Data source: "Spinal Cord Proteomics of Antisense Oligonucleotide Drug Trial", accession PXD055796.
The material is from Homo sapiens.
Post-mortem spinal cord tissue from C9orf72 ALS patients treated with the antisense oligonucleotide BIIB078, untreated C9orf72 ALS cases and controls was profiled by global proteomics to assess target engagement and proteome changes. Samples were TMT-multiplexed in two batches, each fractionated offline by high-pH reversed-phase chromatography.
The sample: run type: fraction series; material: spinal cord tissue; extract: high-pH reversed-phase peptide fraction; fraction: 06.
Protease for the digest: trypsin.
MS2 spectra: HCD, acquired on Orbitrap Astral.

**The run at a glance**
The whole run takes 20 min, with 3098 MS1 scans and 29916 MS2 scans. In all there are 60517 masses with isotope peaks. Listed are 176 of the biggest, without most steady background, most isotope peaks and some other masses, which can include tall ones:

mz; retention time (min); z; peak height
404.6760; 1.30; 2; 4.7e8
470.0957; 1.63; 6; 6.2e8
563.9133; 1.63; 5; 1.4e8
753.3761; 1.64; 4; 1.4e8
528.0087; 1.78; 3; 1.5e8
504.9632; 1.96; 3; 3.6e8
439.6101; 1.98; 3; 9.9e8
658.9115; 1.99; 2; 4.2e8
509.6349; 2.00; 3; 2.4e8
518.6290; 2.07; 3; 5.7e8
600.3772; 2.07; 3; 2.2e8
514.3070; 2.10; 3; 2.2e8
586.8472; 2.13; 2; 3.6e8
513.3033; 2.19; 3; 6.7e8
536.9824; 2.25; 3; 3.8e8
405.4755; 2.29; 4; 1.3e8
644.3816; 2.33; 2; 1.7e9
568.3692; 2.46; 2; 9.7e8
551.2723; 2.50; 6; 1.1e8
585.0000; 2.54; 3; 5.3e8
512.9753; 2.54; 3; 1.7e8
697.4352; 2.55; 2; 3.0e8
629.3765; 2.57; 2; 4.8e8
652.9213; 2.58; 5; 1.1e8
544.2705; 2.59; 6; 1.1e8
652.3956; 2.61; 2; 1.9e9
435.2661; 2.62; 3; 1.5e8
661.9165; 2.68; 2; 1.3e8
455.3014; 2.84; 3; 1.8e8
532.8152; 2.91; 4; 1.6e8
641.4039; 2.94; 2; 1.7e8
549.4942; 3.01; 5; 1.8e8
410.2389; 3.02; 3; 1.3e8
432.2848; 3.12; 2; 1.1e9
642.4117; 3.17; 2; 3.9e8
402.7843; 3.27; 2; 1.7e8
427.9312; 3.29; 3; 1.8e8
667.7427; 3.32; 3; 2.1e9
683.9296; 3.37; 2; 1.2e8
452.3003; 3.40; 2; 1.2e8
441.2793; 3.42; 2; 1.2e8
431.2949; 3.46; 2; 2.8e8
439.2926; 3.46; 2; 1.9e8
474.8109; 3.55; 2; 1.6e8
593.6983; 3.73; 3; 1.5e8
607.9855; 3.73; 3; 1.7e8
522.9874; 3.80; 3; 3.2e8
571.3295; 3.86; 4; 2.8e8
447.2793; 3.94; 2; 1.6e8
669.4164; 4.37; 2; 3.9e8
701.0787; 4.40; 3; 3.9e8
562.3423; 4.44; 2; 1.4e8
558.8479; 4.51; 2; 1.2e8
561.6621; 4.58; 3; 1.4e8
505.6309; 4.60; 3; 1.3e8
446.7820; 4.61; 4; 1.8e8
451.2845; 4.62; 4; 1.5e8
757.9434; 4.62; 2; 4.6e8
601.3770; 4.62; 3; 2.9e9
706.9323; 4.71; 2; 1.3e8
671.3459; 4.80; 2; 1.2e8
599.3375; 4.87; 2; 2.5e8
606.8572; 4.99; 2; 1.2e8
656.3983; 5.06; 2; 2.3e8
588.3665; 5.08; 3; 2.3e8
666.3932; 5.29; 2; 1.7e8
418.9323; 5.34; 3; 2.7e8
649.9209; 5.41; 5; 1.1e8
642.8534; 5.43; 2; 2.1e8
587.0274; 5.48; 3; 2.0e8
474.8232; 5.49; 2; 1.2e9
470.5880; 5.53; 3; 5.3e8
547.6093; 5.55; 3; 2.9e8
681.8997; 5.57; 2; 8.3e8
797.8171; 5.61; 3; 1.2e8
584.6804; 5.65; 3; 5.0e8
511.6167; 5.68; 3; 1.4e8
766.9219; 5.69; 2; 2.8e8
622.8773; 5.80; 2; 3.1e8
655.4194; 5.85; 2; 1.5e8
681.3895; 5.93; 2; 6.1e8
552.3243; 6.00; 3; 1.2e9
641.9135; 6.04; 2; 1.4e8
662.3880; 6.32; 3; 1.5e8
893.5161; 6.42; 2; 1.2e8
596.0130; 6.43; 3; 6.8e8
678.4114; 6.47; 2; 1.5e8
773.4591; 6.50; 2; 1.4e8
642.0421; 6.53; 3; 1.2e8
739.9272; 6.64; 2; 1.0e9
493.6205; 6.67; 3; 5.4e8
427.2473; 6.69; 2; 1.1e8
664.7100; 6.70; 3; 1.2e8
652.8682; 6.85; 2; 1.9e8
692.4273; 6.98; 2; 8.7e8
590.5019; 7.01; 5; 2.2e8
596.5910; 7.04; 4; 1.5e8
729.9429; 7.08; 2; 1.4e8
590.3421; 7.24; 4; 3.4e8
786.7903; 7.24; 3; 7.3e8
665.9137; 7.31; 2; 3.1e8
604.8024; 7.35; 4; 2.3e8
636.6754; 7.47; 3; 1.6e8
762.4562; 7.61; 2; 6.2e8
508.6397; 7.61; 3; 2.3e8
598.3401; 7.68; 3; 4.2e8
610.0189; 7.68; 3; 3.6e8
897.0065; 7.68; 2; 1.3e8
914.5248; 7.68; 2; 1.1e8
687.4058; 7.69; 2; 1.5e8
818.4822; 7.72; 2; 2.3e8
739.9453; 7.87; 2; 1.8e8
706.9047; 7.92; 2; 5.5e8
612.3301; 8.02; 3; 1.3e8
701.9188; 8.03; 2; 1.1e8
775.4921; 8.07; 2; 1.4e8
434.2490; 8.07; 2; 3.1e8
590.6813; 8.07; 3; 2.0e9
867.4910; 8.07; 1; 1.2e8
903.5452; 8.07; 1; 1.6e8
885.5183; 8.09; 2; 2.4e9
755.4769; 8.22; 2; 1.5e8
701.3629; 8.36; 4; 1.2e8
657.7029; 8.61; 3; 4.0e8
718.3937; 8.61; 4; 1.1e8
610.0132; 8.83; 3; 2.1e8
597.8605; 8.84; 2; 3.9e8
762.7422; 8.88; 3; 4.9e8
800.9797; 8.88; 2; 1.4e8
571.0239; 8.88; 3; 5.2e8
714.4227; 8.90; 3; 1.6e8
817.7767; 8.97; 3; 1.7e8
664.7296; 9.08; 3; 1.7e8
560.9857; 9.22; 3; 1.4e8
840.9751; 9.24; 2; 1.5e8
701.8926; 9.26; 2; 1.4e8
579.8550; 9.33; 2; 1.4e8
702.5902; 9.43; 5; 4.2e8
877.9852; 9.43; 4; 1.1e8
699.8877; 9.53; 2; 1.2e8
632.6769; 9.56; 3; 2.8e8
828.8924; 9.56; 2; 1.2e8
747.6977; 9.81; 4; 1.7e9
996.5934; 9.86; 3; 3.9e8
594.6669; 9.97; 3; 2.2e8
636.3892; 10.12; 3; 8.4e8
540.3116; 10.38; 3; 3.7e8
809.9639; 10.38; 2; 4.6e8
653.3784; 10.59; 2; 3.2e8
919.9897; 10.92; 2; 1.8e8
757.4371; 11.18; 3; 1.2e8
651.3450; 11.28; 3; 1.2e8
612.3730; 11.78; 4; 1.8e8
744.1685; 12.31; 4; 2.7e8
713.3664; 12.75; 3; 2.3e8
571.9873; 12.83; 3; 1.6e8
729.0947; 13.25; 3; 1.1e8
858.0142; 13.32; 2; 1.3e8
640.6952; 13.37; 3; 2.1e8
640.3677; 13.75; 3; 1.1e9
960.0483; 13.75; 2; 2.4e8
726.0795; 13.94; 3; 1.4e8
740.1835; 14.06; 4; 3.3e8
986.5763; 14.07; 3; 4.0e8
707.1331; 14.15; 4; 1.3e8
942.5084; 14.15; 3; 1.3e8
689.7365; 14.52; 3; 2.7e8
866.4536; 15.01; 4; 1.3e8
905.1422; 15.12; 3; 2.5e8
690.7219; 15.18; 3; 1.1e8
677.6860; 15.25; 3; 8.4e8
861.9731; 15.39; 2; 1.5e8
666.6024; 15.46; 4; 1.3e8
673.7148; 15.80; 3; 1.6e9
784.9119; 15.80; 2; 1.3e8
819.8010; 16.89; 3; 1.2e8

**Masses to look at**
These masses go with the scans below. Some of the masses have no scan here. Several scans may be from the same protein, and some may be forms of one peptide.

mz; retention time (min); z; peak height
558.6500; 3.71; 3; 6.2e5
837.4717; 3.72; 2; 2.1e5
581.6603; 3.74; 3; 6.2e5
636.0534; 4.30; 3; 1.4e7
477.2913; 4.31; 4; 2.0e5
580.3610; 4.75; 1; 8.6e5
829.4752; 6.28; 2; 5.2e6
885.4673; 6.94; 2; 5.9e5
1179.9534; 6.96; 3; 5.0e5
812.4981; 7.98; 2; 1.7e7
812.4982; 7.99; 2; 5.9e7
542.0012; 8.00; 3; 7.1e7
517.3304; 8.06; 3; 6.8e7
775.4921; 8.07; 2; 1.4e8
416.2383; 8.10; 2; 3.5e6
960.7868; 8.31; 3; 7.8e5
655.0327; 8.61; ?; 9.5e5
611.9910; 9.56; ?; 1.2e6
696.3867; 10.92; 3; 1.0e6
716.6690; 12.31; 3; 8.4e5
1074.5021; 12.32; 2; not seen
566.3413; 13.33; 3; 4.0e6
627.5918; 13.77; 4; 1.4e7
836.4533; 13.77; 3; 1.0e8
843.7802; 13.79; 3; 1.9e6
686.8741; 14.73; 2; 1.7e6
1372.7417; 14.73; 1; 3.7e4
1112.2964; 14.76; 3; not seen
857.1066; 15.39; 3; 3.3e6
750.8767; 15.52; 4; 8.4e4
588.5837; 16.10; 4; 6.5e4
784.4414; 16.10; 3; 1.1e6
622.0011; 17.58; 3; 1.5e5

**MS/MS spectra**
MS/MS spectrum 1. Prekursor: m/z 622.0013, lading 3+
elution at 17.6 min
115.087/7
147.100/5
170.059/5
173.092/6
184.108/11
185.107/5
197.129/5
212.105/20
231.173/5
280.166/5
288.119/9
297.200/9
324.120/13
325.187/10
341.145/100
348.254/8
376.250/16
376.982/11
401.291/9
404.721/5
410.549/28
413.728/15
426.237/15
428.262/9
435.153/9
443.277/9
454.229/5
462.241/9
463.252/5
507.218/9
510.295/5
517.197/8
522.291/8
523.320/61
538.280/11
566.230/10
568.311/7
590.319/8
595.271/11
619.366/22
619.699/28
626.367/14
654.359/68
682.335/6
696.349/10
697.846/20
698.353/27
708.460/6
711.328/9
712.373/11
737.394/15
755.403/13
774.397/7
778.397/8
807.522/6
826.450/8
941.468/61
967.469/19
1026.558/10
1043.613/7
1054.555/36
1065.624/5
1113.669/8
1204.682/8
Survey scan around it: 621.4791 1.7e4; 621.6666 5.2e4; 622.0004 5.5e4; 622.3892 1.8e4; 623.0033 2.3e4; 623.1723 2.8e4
Assigned peaks: no ion series assigned
Interpretation: unknown

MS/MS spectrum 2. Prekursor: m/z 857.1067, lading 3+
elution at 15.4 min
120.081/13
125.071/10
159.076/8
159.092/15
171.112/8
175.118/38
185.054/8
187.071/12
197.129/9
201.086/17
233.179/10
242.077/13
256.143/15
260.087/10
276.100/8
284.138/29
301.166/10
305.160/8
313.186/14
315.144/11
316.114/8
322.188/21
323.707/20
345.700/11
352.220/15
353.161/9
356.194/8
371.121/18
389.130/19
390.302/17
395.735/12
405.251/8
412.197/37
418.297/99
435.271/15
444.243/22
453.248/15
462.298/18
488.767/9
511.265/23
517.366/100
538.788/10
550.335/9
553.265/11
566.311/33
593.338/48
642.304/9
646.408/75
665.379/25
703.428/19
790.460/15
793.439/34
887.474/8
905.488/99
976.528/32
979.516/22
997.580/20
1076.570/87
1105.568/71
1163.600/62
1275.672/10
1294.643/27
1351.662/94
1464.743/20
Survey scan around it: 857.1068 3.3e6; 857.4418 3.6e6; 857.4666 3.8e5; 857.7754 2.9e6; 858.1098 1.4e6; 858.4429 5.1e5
Assigned peaks:
175.118	y1 +R
322.188	y2 +F
435.271	y3 +L
566.311	y4 +M
665.379	y5 +V
793.439	y6 +Q
979.516	y7 +W
1076.570	y8 +P
538.788	y8(2+)
1163.600	y9 +S
1294.643	y10 +M
1351.662	y11 +G
1464.743	y12 +I
418.297	b1 +[TMTpro]-I
517.366	b2 +V
646.408	b3 +E
703.428	b4 +G
790.460	b5 +S
905.488	b6 +D
976.528	b7 +A
1105.568	b8 +E
1275.672	b10 +IG
305.160	y2-NH3
887.474	b6-H2O
390.302	a1
159.076	int. EG-CO
171.112	int. IG
187.071	int. EG
201.086	int. AE
242.077	int. GSD-H2O
256.143	int. PW-CO
260.087	int. GSD
276.100	int. GMS
284.138	int. PW
315.144	int. WQ
316.114	int. DAE
389.130	int. EGSD
412.197	int. PWQ
511.265	int. PWQV
642.304	int. PWQVM
120.081	immonium F
159.092	immonium W
Interpretation: [TMTpro]-IVEGSDAEIGMSPWQVMLFR
Certainty: 0.99
From: Prothrombin (F2, P00734)

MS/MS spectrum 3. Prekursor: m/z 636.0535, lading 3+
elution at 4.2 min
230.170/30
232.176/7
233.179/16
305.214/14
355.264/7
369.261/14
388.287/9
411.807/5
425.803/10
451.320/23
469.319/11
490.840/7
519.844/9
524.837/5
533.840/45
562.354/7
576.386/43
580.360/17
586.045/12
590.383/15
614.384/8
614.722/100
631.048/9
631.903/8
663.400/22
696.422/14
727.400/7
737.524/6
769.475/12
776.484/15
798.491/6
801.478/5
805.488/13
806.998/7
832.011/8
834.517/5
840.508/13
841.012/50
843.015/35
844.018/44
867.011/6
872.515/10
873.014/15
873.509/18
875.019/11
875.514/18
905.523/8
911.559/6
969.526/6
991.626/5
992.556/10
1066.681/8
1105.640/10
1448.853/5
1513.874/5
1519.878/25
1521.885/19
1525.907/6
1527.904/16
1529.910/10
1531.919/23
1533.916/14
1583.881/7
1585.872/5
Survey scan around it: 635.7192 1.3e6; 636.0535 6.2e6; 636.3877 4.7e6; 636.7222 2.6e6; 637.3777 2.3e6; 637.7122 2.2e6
Assigned peaks:
451.320	y1 +K[TMTpro]
580.360	y2 +E
727.400	y3 +M[Oxidation]
969.526	y5 +EI
737.524	b1 +[TMTpro]-K[TMTpro]
369.261	b1(2+)
425.803	b2(2+) +L
469.319	b3(2+) +S
1066.681	b4 +E
533.840	b4(2+)
590.383	b5(2+) +I
562.354	y2-H2O
663.400	y3-CH4SO
776.484	y4-CH4SO
905.523	y5-CH4SO
992.556	y6-CH4SO
1105.640	y7-CH4SO
524.837	b4-H2O(2+)
614.722	parent-CH4SO(3+)
305.214	intact tag
Interpretation: [TMTpro]-K[TMTpro]LSEIM[Oxidation]EK[TMTpro]
Certainty: 0.99
From: Adenylate kinase isoenzyme 1 (AK1, P00568)

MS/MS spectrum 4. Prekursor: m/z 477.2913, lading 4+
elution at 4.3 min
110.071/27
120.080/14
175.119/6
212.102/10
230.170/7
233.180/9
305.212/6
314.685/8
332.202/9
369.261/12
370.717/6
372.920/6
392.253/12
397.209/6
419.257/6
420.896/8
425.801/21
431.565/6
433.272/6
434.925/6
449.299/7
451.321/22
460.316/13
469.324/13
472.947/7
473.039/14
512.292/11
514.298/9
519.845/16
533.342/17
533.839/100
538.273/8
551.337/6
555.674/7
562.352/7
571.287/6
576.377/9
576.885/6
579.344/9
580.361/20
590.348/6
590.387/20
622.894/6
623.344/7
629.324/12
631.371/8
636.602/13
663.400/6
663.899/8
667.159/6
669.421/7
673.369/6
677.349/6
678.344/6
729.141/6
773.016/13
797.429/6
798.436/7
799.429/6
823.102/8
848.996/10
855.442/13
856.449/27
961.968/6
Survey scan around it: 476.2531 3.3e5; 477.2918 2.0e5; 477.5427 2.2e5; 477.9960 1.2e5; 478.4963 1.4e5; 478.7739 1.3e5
The same neutral mass as scan 3, in a different charge state and at about the same time. Shared peaks include scan 3's b1(2+), b2(2+), b3(2+), b4(2+), b5(2+), y1 and y2.
Assigned peaks:
451.321	y1 +K[TMTpro]
580.361	y2 +E
369.261	b1(2+) +[TMTpro]-K[TMTpro]
425.801	b2(2+) +L
469.324	b3(2+) +S
533.839	b4(2+) +E
590.387	b5(2+) +I
663.899	b6(2+) +M[Oxidation]
562.352	y2-H2O
663.400	y3-CH4SO
460.316	b3-H2O(2+)
473.039	parent-NH3(4+)
305.212	intact tag
Interpretation: [TMTpro]-K[TMTpro]LSEIM[Oxidation]EK[TMTpro]
Certainty: 0.99
From: Adenylate kinase isoenzyme 1 (AK1, P00568)

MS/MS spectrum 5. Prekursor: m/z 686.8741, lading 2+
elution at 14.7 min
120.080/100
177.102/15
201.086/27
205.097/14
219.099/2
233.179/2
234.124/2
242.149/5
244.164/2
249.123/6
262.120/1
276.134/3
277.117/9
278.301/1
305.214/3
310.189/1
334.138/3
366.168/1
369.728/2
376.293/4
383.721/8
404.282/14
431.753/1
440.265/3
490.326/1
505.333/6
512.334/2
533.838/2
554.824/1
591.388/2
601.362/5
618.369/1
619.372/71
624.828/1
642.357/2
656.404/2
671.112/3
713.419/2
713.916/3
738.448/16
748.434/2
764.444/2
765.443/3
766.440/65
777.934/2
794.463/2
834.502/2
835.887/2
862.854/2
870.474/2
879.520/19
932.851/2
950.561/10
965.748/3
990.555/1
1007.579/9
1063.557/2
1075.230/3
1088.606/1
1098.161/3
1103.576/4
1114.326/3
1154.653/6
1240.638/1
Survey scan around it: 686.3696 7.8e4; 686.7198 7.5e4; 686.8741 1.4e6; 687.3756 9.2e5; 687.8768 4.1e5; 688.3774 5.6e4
Assigned peaks:
219.099	y2 +EA
366.168	y3 +F
404.282	b1 +[TMTpro]-V
505.333	b2 +T
619.372	b3 +N
766.440	b4 +F
879.520	b5 +L
950.561	b6 +A
1007.579	b7 +G
1154.653	b8 +F
201.086	y2-H2O
601.362	b3-H2O
748.434	b4-H2O
990.555	b7-NH3
376.293	a1
591.388	a3
738.448	a4
177.102	int. GF-CO
205.097	int. GF
234.124	int. NF-CO
242.149	int. LAG
249.123	int. FE-CO
262.120	int. NF
276.134	int. AGF
277.117	int. FE
334.138	int. GFE
120.080	immonium F
305.214	intact tag
Interpretation: [TMTpro]-VTNFLAGFEA
Certainty: 0.99
From: ATP synthase F(1) complex subunit alpha, mitochondrial (ATP5F1A, P25705)

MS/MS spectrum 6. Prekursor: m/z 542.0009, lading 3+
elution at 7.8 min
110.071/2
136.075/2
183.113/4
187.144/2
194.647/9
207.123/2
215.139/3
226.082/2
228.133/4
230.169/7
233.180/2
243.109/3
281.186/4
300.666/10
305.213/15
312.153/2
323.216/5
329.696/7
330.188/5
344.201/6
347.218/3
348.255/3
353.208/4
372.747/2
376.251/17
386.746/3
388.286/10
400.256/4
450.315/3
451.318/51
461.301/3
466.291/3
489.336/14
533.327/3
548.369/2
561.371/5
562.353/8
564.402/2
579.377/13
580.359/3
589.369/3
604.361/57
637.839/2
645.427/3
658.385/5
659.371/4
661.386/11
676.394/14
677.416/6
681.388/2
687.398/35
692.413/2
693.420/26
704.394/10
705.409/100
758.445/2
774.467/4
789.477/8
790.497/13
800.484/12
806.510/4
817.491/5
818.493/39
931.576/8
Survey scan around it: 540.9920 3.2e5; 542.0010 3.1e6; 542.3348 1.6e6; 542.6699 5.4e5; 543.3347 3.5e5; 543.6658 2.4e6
Assigned peaks:
451.318	y1 +K[TMTpro]
579.377	y2 +Q
693.420	y3 +N
347.218	y3(2+)
806.510	y4 +I
376.251	b1 +[TMTpro]-A
489.336	b2 +I
604.361	b3 +D
705.409	b4 +T
818.493	b5 +I
931.576	b6 +I
561.371	y2-H2O
562.353	y2-NH3
676.394	y3-NH3
789.477	y4-NH3
687.398	b4-H2O
800.484	b5-H2O
348.255	a1
677.416	a4
790.497	a5
187.144	int. TI-CO
215.139	int. TI
228.133	int. IN
243.109	int. NQ
305.213	intact tag
Interpretation: [TMTpro]-AIDTIINQK[TMTpro]
Certainty: 0.99
From: ATP synthase F(1) complex subunit alpha, mitochondrial (ATP5F1A, P25705)

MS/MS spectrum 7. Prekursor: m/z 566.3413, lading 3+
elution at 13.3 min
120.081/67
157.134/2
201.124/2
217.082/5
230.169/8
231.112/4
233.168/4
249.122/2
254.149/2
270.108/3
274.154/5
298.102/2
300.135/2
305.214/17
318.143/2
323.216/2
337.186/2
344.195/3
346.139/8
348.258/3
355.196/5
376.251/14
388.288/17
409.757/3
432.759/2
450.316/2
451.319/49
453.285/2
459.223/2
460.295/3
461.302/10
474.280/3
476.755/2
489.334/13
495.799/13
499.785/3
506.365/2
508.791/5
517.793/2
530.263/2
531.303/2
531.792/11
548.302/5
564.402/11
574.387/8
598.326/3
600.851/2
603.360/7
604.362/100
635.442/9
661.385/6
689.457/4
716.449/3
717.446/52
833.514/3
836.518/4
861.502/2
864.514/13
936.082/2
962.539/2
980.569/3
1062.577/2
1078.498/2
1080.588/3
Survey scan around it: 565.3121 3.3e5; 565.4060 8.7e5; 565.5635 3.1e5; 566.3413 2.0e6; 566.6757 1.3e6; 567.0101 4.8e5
Assigned peaks:
451.319	y1 +K[TMTpro]
564.402	y2 +I
635.442	y3 +A
980.569	y6 +FT[Dehydrated]D
661.385	y9(2+) +IDL
376.251	b1 +[TMTpro]-A
489.334	b2 +I
604.362	b3 +D
717.446	b4 +L
864.514	b5 +F
1062.577	b7 +T[Dehydrated]D
348.258	a1
836.518	a5
231.112	int. FT[Dehydrated]
270.108	int. T[Dehydrated]DA
344.195	int. LFT[Dehydrated]
346.139	int. FT[Dehydrated]D
459.223	int. DLFT[Dehydrated]
120.081	immonium F
305.214	intact tag
Interpretation: [TMTpro]-AIDLFT[Dehydrated]DAIK[TMTpro]
Certainty: 0.80
Close rivals: [TMTpro]-AIDLFTD[Dehydrated]AIK[TMTpro] (confidence 0.10)
Positional isomers that this scan does not fully resolve.
From: Putative protein FAM10A4 (ST13P4, Q8IZP2) (or a close relative)

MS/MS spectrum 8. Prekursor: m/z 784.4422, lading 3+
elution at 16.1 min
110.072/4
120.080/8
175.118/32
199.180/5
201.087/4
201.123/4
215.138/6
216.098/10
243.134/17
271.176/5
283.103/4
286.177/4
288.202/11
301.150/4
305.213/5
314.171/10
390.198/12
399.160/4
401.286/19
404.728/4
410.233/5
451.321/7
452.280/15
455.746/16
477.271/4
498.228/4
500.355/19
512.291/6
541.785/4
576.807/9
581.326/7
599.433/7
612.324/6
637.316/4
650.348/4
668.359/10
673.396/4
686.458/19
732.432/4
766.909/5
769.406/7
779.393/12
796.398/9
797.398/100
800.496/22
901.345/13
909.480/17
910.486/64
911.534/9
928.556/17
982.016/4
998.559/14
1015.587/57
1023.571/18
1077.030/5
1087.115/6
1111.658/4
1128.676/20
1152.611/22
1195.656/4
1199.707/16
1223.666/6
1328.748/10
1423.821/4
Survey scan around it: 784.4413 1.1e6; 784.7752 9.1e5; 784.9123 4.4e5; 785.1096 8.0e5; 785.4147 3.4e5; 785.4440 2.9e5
Assigned peaks:
175.118	y1 +R
288.202	y2 +I
401.286	y3 +I
500.355	y4 +V
599.433	y5 +V
686.458	y6 +S
800.496	y7 +N
928.556	y8 +Q
1015.587	y9 +S
1128.676	y10 +I
1199.707	y11 +A
1328.748	y12 +E
452.280	b1 +[TMTpro]-F
581.326	b2 +E
668.359	b3 +S
797.398	b4 +E
910.486	b5 +I
1023.571	b6 +L
1152.611	b7 +E
1223.666	b8 +A
271.176	y2-NH3
911.534	y8-NH3
998.559	y9-NH3
1111.658	y10-NH3
1423.821	y13-H2O
650.348	b3-H2O
779.393	b4-H2O
769.406	a4
1195.656	a8
201.087	int. EA
201.123	int. IS
215.138	int. EI-CO
216.098	int. SQ
243.134	int. EI
286.177	int. SVV
301.150	int. NSV
314.171	int. LEA
120.080	immonium F
305.213	intact tag
Interpretation: [TMTpro]-FESEILEAISQNSVVIIR
Certainty: 0.99
From: ATP-dependent RNA helicase A (DHX9, Q08211)

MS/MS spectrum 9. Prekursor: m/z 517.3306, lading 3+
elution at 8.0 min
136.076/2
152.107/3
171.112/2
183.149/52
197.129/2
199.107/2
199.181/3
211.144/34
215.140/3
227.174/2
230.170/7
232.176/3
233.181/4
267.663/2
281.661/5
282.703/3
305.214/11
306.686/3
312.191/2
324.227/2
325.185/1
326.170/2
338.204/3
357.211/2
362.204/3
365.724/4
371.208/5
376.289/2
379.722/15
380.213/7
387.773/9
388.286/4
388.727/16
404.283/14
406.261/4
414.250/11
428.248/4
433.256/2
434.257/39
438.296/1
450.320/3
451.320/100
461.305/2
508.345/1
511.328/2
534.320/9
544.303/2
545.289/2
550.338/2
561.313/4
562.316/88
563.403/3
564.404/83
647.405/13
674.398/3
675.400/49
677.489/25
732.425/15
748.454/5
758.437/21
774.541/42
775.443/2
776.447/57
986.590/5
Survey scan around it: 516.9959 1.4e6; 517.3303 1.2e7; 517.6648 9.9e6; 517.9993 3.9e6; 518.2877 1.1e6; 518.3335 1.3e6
Assigned peaks:
451.320	y1 +K[TMTpro]
564.404	y2 +I
282.703	y2(2+)
677.489	y3 +L
774.541	y4 +P
387.773	y4(2+)
438.296	y5(2+) +T
434.257	b1 +[TMTpro]-E
562.316	b2 +Q
675.400	b3 +L
776.447	b4 +T
986.590	b6 +PL
544.303	b2-H2O
545.289	b2-NH3
758.437	b4-H2O
406.261	a1
534.320	a2
647.405	a3
748.454	a4
511.328	parent-H2O(3+)
171.112	int. TP-CO
183.149	int. PL-CO
197.129	int. LT-H2O
199.107	int. TP
199.181	int. LI-CO
211.144	int. PL
215.140	int. LT
227.174	int. LI
312.191	int. LTP
324.227	int. PLI
305.214	intact tag
Interpretation: [TMTpro]-EQLTPLIK[TMTpro]
Certainty: 0.99
From: Apolipoprotein A-II (APOA2, P02652)

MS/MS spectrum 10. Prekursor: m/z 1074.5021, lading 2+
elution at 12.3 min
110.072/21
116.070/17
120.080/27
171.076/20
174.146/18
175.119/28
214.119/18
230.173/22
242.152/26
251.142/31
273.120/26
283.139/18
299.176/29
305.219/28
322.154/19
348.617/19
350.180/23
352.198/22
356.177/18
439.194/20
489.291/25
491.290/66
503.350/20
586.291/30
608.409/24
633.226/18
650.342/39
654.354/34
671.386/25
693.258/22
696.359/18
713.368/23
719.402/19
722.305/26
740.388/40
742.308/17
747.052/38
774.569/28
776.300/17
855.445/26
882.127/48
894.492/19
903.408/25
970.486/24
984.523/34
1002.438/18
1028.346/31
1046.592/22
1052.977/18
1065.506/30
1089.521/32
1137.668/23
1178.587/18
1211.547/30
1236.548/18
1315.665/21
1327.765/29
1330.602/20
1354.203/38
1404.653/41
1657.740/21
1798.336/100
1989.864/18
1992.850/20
Assigned peaks:
175.119	y1 +R
693.258	y6
491.290	b1 +[TMTpro]-W
654.354	b2 +Y
970.486	b5 +QMG
273.120	y2-NH3
1065.506	parent-H2O(2+)
Interpretation: [TMTpro]-WYQMGIVSWGEGC[Carbamidomethyl]DR
Certainty: 0.90
From: Prothrombin (F2, P00734)

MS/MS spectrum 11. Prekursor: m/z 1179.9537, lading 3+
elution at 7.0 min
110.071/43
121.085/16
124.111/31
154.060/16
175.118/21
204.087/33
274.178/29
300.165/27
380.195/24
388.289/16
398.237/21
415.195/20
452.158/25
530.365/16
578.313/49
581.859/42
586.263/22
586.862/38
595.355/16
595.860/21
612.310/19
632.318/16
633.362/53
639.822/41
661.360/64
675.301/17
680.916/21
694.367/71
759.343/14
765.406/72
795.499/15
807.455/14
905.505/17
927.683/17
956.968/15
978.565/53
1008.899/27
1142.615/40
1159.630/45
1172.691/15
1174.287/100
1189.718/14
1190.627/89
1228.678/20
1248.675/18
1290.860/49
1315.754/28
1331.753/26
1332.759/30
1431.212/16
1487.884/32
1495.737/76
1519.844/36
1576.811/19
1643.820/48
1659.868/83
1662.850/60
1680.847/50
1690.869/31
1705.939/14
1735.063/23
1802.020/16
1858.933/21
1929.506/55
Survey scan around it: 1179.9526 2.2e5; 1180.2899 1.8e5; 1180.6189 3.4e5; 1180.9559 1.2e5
Assigned peaks:
175.118	y1 +R
694.367	y6
765.406	y7 +A
1190.627	y11
661.360	b4
595.860	b6(2+) +PK[TMTpro]
1487.884	b9 +PTV
1802.020	b11 +QW
1576.811	b24(2+)
1172.691	b6-H2O
586.862	b6-H2O(2+)
633.362	a4
1174.287	parent-NH3(3+)
380.195	int. APPN
612.310	int. PTVQW
Interpretation: [TMTpro]-ANGNPK[TMTpro]PTVQWM[Oxidation]VNGEPLQSAPPNPNR
Certainty: 0.90
From: Neurofascin (NFASC, O94856)

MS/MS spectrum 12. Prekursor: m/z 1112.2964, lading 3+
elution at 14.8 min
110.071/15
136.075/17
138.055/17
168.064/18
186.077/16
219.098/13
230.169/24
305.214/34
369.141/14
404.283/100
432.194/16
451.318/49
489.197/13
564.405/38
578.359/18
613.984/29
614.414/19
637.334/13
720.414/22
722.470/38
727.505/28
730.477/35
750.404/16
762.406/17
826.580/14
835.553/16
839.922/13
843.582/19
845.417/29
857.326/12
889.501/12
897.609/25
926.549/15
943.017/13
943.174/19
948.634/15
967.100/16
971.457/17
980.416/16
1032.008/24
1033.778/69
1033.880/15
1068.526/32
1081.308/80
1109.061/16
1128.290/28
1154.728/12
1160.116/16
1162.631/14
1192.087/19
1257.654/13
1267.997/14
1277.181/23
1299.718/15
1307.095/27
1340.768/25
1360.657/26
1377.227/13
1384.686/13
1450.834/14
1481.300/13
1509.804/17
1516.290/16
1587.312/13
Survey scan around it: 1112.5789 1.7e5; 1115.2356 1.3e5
Assigned peaks:
451.318	y1 +K[TMTpro]
564.405	y2 +L
722.470	y4 +SA
835.553	y5 +I
948.634	y6 +I
1450.834	y11
404.283	b1 +[TMTpro]-V
614.414	b3 +PI
727.505	b4 +L
826.580	b5 +V
897.609	b6 +A
1154.728	b8 +QE
1340.768	b10 +GE
305.214	intact tag
Interpretation: [TMTpro]-VPILVAQEGESSQQLNDSSVIISALK[TMTpro] selected as M+1
Certainty: 0.99
From: Prostaglandin E synthase 2 (PTGES2, Q9H7Z7)

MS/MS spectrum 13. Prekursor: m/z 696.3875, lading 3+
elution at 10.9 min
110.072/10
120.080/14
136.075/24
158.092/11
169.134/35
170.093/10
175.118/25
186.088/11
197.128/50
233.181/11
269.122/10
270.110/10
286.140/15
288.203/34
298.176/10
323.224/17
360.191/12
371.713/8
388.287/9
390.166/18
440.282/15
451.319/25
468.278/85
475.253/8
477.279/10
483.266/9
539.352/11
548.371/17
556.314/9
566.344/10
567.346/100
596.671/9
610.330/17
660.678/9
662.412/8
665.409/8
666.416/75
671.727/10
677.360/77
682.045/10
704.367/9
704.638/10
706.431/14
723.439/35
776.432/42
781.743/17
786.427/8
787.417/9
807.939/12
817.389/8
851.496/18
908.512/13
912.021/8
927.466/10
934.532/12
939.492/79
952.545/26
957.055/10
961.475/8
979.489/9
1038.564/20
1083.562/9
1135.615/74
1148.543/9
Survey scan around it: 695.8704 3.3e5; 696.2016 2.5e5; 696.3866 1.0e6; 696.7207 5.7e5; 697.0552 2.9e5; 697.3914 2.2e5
Assigned peaks:
175.118	y1 +R
288.203	y2 +I
677.360	y5 +PYE
776.432	y6 +V
939.492	y7 +Y
1038.564	y8 +V
1135.615	y9 +P
468.278	b1 +[TMTpro]-Y
567.346	b2 +V
666.416	b3 +V
723.439	b4 +G
851.496	b5 +Q
952.545	b6 +T
158.092	y1-NH3
934.532	b6-H2O
440.282	a1
539.352	a2
169.134	int. PV-CO
186.088	int. GQ
197.128	int. PV
298.176	int. TPV
360.191	int. PVY
390.166	int. PYE
556.314	int. PVYVP
136.075	immonium Y
Interpretation: [TMTpro]-YVVGQTPVYVPYEIR
Certainty: 0.99
From: Neurofascin (NFASC, O94856)

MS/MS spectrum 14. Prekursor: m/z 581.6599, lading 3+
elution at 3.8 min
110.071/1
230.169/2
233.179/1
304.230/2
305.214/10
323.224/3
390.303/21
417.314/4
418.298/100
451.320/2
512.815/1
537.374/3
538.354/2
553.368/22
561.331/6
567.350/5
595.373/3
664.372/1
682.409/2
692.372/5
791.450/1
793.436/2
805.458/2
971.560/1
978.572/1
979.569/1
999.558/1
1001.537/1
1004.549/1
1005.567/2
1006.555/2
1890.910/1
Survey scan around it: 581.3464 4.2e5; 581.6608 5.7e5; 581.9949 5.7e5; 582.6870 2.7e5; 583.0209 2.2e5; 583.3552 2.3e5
Assigned peaks:
451.320	y1 +K[TMTpro]
538.354	y2 +S
595.373	y3 +G
682.409	y4 +S
561.331	b3 +[TMTpro]-AAN
692.372	b4 +M
805.458	b5 +L
793.436	y5-NH3
305.214	intact tag
Interpretation: [TMTpro]-AANMLQQSGSK[TMTpro]
Certainty: 0.90
From: ATP-dependent DNA helicase Q1 (RECQL, P46063)

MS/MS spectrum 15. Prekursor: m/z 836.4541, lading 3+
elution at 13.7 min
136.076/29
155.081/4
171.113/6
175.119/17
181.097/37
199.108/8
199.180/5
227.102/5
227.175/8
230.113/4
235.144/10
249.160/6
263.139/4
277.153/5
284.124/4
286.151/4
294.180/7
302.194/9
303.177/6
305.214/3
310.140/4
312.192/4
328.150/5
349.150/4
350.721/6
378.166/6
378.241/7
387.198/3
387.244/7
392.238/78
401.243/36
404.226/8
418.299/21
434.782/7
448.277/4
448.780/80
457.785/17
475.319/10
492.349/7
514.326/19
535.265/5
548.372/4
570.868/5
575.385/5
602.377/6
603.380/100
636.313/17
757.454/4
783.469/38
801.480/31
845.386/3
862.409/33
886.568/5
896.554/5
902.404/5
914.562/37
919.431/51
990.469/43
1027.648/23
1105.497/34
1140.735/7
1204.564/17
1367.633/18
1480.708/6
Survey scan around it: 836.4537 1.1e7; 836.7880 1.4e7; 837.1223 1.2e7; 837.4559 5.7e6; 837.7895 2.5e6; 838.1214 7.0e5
Assigned peaks:
175.119	y1 +R
303.177	y2 +Q
404.226	y3 +T
535.265	y4 +M
636.313	y5 +T
862.409	y7 +PE
919.431	y8 +G
990.469	y9 +A
1105.497	y10 +D
1204.564	y11 +V
1367.633	y12 +Y
1480.708	y13 +L
418.299	b1 +[TMTpro]-I
475.319	b2 +G
603.380	b3 +Q
801.480	b5 +PT
914.562	b6 +L
1027.648	b7 +L
1140.735	b8 +L
286.151	y2-NH3
387.198	y3-NH3
845.386	y7-NH3
902.404	y8-NH3
783.469	b5-H2O
896.554	b6-H2O
575.385	a3
886.568	a6
155.081	int. GP
171.113	int. PT-CO
181.097	int. PT-H2O
199.108	int. PT
199.180	int. LL-CO
227.102	int. PE
227.175	int. LL
230.113	int. TQ
235.144	int. YV-CO
249.160	int. LY-CO
263.139	int. YV
277.153	int. LY
284.124	int. GPE
294.180	int. PTL-H2O
310.140	int. PET-H2O
312.192	int. PTL
328.150	int. PET
378.166	int. YVD
136.076	immonium Y
305.214	intact tag
Interpretation: [TMTpro]-IGQPTLLLYVDAGPETMTQR
Certainty: 0.99
From: Adenylate kinase isoenzyme 1 (AK1, P00568)

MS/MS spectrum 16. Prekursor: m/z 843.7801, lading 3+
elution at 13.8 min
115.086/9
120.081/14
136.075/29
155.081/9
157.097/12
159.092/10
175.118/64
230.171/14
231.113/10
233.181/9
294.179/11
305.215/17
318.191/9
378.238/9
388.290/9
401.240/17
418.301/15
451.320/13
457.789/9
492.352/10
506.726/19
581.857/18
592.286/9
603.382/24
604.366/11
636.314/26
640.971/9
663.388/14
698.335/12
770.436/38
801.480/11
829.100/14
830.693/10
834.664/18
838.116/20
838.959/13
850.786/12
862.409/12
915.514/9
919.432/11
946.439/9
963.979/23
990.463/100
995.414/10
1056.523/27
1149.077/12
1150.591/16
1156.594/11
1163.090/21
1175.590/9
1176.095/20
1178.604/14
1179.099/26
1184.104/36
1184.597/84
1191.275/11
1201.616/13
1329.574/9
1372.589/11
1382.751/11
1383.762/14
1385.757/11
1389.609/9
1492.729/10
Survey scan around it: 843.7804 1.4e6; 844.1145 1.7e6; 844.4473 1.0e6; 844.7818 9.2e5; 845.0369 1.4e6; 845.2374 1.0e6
Assigned peaks:
175.118	y1 +R
636.314	y5
862.409	y7 +PE
919.432	y8 +G
990.463	y9 +A
1389.609	y12 +YVD[Cation:Na]
963.979	y17(2+)
1056.523	y19(2+) +GQ
418.301	b1 +[TMTpro]-I
603.382	b3 +GQ
801.480	b5 +PT
1372.589	y12-NH3
838.116	parent-NH3(3+)
136.075	immonium Y
305.215	intact tag
Interpretation: [TMTpro]-IGQPTLLLYVDAGPETMTQR with a sodium ion in place of a proton (+21.982 Da); the site is not settled
Certainty: 0.40
From: Adenylate kinase isoenzyme 1 (AK1, P00568), if the peptide is right

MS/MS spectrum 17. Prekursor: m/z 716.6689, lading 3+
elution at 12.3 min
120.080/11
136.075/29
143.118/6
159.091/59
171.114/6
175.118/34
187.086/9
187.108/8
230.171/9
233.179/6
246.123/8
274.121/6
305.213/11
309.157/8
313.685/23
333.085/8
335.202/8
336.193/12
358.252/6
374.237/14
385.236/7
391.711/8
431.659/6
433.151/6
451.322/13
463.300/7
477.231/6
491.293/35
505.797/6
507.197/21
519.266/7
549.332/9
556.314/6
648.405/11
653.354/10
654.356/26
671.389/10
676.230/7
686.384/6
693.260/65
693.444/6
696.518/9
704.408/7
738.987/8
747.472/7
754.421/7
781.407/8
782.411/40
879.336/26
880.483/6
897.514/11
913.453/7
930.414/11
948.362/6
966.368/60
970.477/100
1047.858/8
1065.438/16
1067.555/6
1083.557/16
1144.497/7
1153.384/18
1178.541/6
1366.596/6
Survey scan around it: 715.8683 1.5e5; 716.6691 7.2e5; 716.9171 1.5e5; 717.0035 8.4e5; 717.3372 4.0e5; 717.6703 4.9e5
The same neutral mass as scan 10, in a different charge state and at about the same time. Recurring here: scan 10's b1, b2, b5, y1 and y6.
Assigned peaks:
175.118	y1 +R
507.197	y4 +GC[Carbamidomethyl]D
693.260	y6 +GE
879.336	y7 +W
966.368	y8 +S
1065.438	y9 +V
1366.596	y12 +MGI
491.293	b1 +[TMTpro]-W
654.356	b2 +Y
782.411	b3 +Q
913.453	b4 +M
970.477	b5 +G
1083.557	b6 +I
433.151	y3-NH3
676.230	y6-NH3
431.659	y7-NH3(2+)
948.362	y8-H2O
463.300	a1
754.421	a3
187.108	int. VS
333.085	int. GC[Carbamidomethyl]D
136.075	immonium Y
159.091	immonium W
305.213	intact tag
Interpretation: [TMTpro]-WYQMGIVSWGEGC[Carbamidomethyl]DR
Certainty: 0.99
From: Prothrombin (F2, P00734)

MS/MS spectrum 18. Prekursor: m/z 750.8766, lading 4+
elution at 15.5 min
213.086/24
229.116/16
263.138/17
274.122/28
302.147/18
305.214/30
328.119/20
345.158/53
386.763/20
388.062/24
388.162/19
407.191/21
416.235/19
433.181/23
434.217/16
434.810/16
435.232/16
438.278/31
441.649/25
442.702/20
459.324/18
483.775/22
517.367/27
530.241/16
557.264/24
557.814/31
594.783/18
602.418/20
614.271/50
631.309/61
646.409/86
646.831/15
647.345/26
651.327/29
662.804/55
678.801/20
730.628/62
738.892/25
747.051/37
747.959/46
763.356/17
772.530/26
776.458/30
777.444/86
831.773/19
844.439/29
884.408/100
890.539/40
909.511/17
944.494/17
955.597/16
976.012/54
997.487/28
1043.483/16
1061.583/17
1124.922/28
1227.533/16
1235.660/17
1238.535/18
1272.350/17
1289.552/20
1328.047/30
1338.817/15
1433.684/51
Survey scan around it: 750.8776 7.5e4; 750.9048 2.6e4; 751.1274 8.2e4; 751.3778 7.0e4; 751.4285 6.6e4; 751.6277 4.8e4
Assigned peaks:
434.217	y4
884.408	y8
442.702	y8(2+)
997.487	y9 +L
1227.533	y11 +DD
614.271	y11(2+)
662.804	y12(2+) +P
517.367	b2 +[TMTpro]-VI
646.409	b3 +E
777.444	b4 +M
890.539	b5 +I
345.158	int. C[Carbamidomethyl]LA
388.162	int. NC[Carbamidomethyl]L
435.232	int. LPHS
305.214	intact tag
Interpretation: [TMTpro]-VIEMIQNC[Carbamidomethyl]LASLPDDLPHSEAGMR
Certainty: 0.90
From: Mediator of RNA polymerase II transcription subunit 7 (MED7, O43513)

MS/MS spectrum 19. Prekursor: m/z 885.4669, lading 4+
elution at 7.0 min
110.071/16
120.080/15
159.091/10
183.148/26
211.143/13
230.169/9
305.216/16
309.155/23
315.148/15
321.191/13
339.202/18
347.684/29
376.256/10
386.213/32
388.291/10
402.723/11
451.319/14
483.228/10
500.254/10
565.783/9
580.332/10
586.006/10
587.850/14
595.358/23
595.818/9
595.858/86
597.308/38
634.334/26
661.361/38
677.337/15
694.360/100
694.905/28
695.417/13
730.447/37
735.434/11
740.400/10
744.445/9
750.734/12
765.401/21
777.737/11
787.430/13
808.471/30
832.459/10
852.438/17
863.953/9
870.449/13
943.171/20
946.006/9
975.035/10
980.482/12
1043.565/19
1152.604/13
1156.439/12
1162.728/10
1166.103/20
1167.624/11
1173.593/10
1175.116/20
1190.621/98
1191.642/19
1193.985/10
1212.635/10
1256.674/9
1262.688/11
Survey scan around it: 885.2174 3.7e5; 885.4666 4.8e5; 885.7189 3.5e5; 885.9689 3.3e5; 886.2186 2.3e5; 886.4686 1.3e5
Assigned peaks:
386.213	y3 +PNR
500.254	y4 +N
597.308	y5 +P
694.360	y6 +P
347.684	y6(2+)
765.401	y7 +A
852.438	y8 +S
980.482	y9 +Q
1190.621	y11 +PL
595.818	y11(2+)
376.256	b1 +[TMTpro]-A
661.361	b4 +NGN
595.858	b6(2+) +PK[TMTpro]
694.905	b8(2+) +PT
744.445	b9(2+) +V
808.471	b10(2+) +Q
975.035	b12(2+) +WM[Oxidation]
483.228	y4-NH3
677.337	y6-NH3
1173.593	y11-NH3
740.400	b5-H2O
735.434	b9-H2O(2+)
1166.103	b16-NH3(2+)
183.148	int. PL-CO
211.143	int. PL
309.155	int. PPN
339.202	int. PLQ
159.091	immonium W
305.216	intact tag
Interpretation: [TMTpro]-ANGNPK[TMTpro]PTVQWM[Oxidation]VNGEPLQSAPPNPNR selected as M+1
Certainty: 0.90
Close rivals: [TMTpro]-ANGNPK[TMTpro]PTVQWM[Oxidation]VN[Deamidated]GEPLQSAPPNPNR (confidence 0.05)
The extra dalton could be deamidation or an isotope peak.
From: Neurofascin (NFASC, O94856)

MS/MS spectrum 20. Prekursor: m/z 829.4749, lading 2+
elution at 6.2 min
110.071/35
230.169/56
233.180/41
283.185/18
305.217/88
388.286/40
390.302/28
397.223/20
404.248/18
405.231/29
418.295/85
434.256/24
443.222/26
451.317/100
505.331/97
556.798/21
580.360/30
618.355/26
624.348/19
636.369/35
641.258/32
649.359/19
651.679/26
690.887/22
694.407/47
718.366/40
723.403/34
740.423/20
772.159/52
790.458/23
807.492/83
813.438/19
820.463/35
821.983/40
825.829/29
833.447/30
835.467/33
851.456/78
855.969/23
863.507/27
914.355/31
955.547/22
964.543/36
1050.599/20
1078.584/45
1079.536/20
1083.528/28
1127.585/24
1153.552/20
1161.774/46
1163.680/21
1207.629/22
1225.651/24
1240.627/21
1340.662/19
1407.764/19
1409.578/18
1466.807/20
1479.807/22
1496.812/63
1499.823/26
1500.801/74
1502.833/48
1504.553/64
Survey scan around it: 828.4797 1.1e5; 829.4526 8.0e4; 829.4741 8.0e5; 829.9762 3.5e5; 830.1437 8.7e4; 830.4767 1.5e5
Assigned peaks:
451.317	y1 +K[TMTpro]
580.360	y2 +E
694.407	y3 +N
807.492	y4 +L
404.248	y4(2+)
418.295	b1 +[TMTpro]-L
505.331	b2 +S
636.369	b3 +M
723.403	b4 +S
851.456	b5 +Q
964.543	b6 +L
1078.584	b7 +N
1207.629	b8 +E
790.458	y4-NH3
618.355	b3-H2O
833.447	b5-H2O
390.302	a1
820.463	parent-H2O(2+)
443.222	int. SQLN
Interpretation: [TMTpro]-LSMSQLNEK[TMTpro]
Certainty: 0.99
From: ATP-dependent RNA helicase A (DHX9, Q08211)

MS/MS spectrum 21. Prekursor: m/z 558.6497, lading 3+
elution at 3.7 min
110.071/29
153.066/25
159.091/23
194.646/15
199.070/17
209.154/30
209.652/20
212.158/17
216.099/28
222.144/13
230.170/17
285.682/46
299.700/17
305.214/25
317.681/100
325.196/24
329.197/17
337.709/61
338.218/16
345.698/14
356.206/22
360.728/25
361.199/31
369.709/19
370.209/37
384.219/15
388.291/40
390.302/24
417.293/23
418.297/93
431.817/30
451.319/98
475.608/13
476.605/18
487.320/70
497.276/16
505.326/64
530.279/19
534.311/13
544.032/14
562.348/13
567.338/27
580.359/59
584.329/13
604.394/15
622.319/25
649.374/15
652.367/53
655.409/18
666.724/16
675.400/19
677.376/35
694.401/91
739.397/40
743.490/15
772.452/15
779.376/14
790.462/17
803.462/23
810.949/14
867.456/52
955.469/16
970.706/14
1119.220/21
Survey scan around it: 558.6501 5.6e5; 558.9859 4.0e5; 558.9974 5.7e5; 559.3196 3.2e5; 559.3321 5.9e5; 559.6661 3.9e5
Compared with scan 20, the neutral mass is about 15.99 Da heavier. Shared peaks include scan 20's b1, b2, y1, y2 and y3. Moved by the same mass: scan 20's b3 to 652.367, b4 to 739.397, b5 to 867.456.
Assigned peaks:
451.319	y1 +K[TMTpro]
580.359	y2 +E
694.401	y3 +N
418.297	b1 +[TMTpro]-L
505.326	b2 +S
652.367	b3 +M[Oxidation]
739.397	b4 +S
867.456	b5 +Q
562.348	y2-H2O
677.376	y3-NH3
790.462	y4-NH3
487.320	b2-H2O
675.400	b4-CH4SO
803.462	b5-CH4SO
390.302	a1
305.214	intact tag
Interpretation: [TMTpro]-LSM[Oxidation]SQLNEK[TMTpro]
Certainty: 0.99
From: ATP-dependent RNA helicase A (DHX9, Q08211)

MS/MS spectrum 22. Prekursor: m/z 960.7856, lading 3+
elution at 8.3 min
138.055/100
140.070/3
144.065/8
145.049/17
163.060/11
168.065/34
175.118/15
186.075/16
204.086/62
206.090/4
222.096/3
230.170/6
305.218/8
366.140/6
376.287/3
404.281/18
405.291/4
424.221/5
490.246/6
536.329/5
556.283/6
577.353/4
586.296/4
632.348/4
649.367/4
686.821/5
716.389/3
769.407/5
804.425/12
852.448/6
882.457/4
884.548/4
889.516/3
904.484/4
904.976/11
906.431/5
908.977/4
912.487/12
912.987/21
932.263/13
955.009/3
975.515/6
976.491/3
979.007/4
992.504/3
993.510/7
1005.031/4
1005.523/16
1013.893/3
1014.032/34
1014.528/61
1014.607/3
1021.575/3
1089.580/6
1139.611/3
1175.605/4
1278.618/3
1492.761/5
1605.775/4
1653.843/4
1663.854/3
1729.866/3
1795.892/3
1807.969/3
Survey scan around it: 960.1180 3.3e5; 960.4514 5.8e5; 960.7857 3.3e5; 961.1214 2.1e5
Assigned peaks:
175.118	y1 +R
716.389	y5
1175.605	y10
404.281	b1 +[TMTpro]-V
649.367	b3 +MN
1021.575	b7
632.348	b3-NH3
376.287	a1
138.055	oxonium HexNAc fragment
144.065	oxonium HexNAc fragment
168.065	oxonium HexNAc-2H2O
186.075	oxonium HexNAc-H2O
204.086	oxonium HexNAc
366.140	oxonium HexHexNAc
912.487	Y0(2+)
1014.032	Y1(2+)
912.987	Y0(2+) iso1
1014.528	Y1(2+) iso1
Interpretation: [TMTpro]-VMN[Glycan:HexNAc2Hex4]STAISLQWNR selected as M+2
Certainty: 0.90
From: Neurofascin (NFASC, O94856)

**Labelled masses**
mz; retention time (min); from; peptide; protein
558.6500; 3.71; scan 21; [TMTpro]-LSM[Oxidation]SQLNEK[TMTpro]; DHX9
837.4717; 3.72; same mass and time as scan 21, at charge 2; [TMTpro]-LSM[Oxidation]SQLNEK[TMTpro]; DHX9
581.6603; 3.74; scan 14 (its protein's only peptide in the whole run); [TMTpro]-AANMLQQSGSK[TMTpro]; RECQL (rests on one peptide)
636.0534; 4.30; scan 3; [TMTpro]-K[TMTpro]LSEIM[Oxidation]EK[TMTpro]; AK1
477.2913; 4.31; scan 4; [TMTpro]-K[TMTpro]LSEIM[Oxidation]EK[TMTpro]; AK1
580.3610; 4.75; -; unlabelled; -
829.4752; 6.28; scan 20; [TMTpro]-LSMSQLNEK[TMTpro]; DHX9
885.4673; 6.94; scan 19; [TMTpro]-ANGNPK[TMTpro]PTVQWM[Oxidation]VNGEPLQSAPPNPNR selected as M+1; NFASC
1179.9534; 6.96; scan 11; [TMTpro]-ANGNPK[TMTpro]PTVQWM[Oxidation]VNGEPLQSAPPNPNR; NFASC
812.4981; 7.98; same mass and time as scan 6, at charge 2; [TMTpro]-AIDTIINQK[TMTpro]; ATP5F1A
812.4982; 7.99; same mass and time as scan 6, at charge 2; [TMTpro]-AIDTIINQK[TMTpro]; ATP5F1A
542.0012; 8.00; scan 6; [TMTpro]-AIDTIINQK[TMTpro]; ATP5F1A
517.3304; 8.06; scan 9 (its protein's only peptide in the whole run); [TMTpro]-EQLTPLIK[TMTpro]; APOA2 (rests on one peptide)
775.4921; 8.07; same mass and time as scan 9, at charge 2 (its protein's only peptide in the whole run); [TMTpro]-EQLTPLIK[TMTpro]; APOA2 (rests on one peptide)
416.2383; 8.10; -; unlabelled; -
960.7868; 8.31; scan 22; [TMTpro]-VMN[Glycan:HexNAc2Hex4]STAISLQWNR selected as M+2; NFASC
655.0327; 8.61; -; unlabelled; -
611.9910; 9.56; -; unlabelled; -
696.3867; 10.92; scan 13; [TMTpro]-YVVGQTPVYVPYEIR; NFASC
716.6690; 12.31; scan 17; [TMTpro]-WYQMGIVSWGEGC[Carbamidomethyl]DR; F2
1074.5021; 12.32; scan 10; [TMTpro]-WYQMGIVSWGEGC[Carbamidomethyl]DR; F2
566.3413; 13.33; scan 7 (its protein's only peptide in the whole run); [TMTpro]-AIDLFT[Dehydrated]DAIK[TMTpro] (site uncertain); ST13P4 (or a close relative) (rests on one peptide)
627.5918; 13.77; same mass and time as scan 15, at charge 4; [TMTpro]-IGQPTLLLYVDAGPETMTQR; AK1
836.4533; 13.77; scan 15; [TMTpro]-IGQPTLLLYVDAGPETMTQR; AK1
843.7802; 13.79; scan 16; [TMTpro]-IGQPTLLLYVDAGPETMTQR with a sodium ion in place of a proton (+21.982 Da); the site is not settled (only a guess); AK1, if the peptide is right
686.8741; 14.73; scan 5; [TMTpro]-VTNFLAGFEA; ATP5F1A
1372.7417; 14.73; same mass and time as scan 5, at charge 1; [TMTpro]-VTNFLAGFEA; ATP5F1A
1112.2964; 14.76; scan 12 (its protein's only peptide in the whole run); [TMTpro]-VPILVAQEGESSQQLNDSSVIISALK[TMTpro] selected as M+1; PTGES2 (rests on one peptide)
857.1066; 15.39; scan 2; [TMTpro]-IVEGSDAEIGMSPWQVMLFR; F2
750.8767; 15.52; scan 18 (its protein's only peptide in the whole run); [TMTpro]-VIEMIQNC[Carbamidomethyl]LASLPDDLPHSEAGMR; MED7 (rests on one peptide)
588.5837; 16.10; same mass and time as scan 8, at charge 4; [TMTpro]-FESEILEAISQNSVVIIR; DHX9
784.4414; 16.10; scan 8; [TMTpro]-FESEILEAISQNSVVIIR; DHX9
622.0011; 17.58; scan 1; unlabelled; -

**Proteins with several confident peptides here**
- Scans 2, 10 and 17: 2 peptides of Prothrombin (F2, P00734). These scans cover residues 364-383 and 582-596 of its 622 residues.
- Scans 3, 4 and 15: 2 peptides of Adenylate kinase isoenzyme 1 (AK1, P00568). These scans cover residues 56-63 and 109-128 of its 194 residues. Scan 16 may belong here too.
- Scans 5 and 6: 2 peptides of ATP synthase F(1) complex subunit alpha, mitochondrial (ATP5F1A, P25705). These scans cover residues 222-230 and 544-553 of its 553 residues.
- Scans 8, 20 and 21: 2 peptides of ATP-dependent RNA helicase A (DHX9, Q08211). These scans cover residues 393-410 and 622-630 of its 1270 residues.
- Scans 11, 13, 19 and 22: 3 peptides of Neurofascin (NFASC, O94856). These scans cover residues 360-386, 786-800 and 836-848 of its 1347 residues.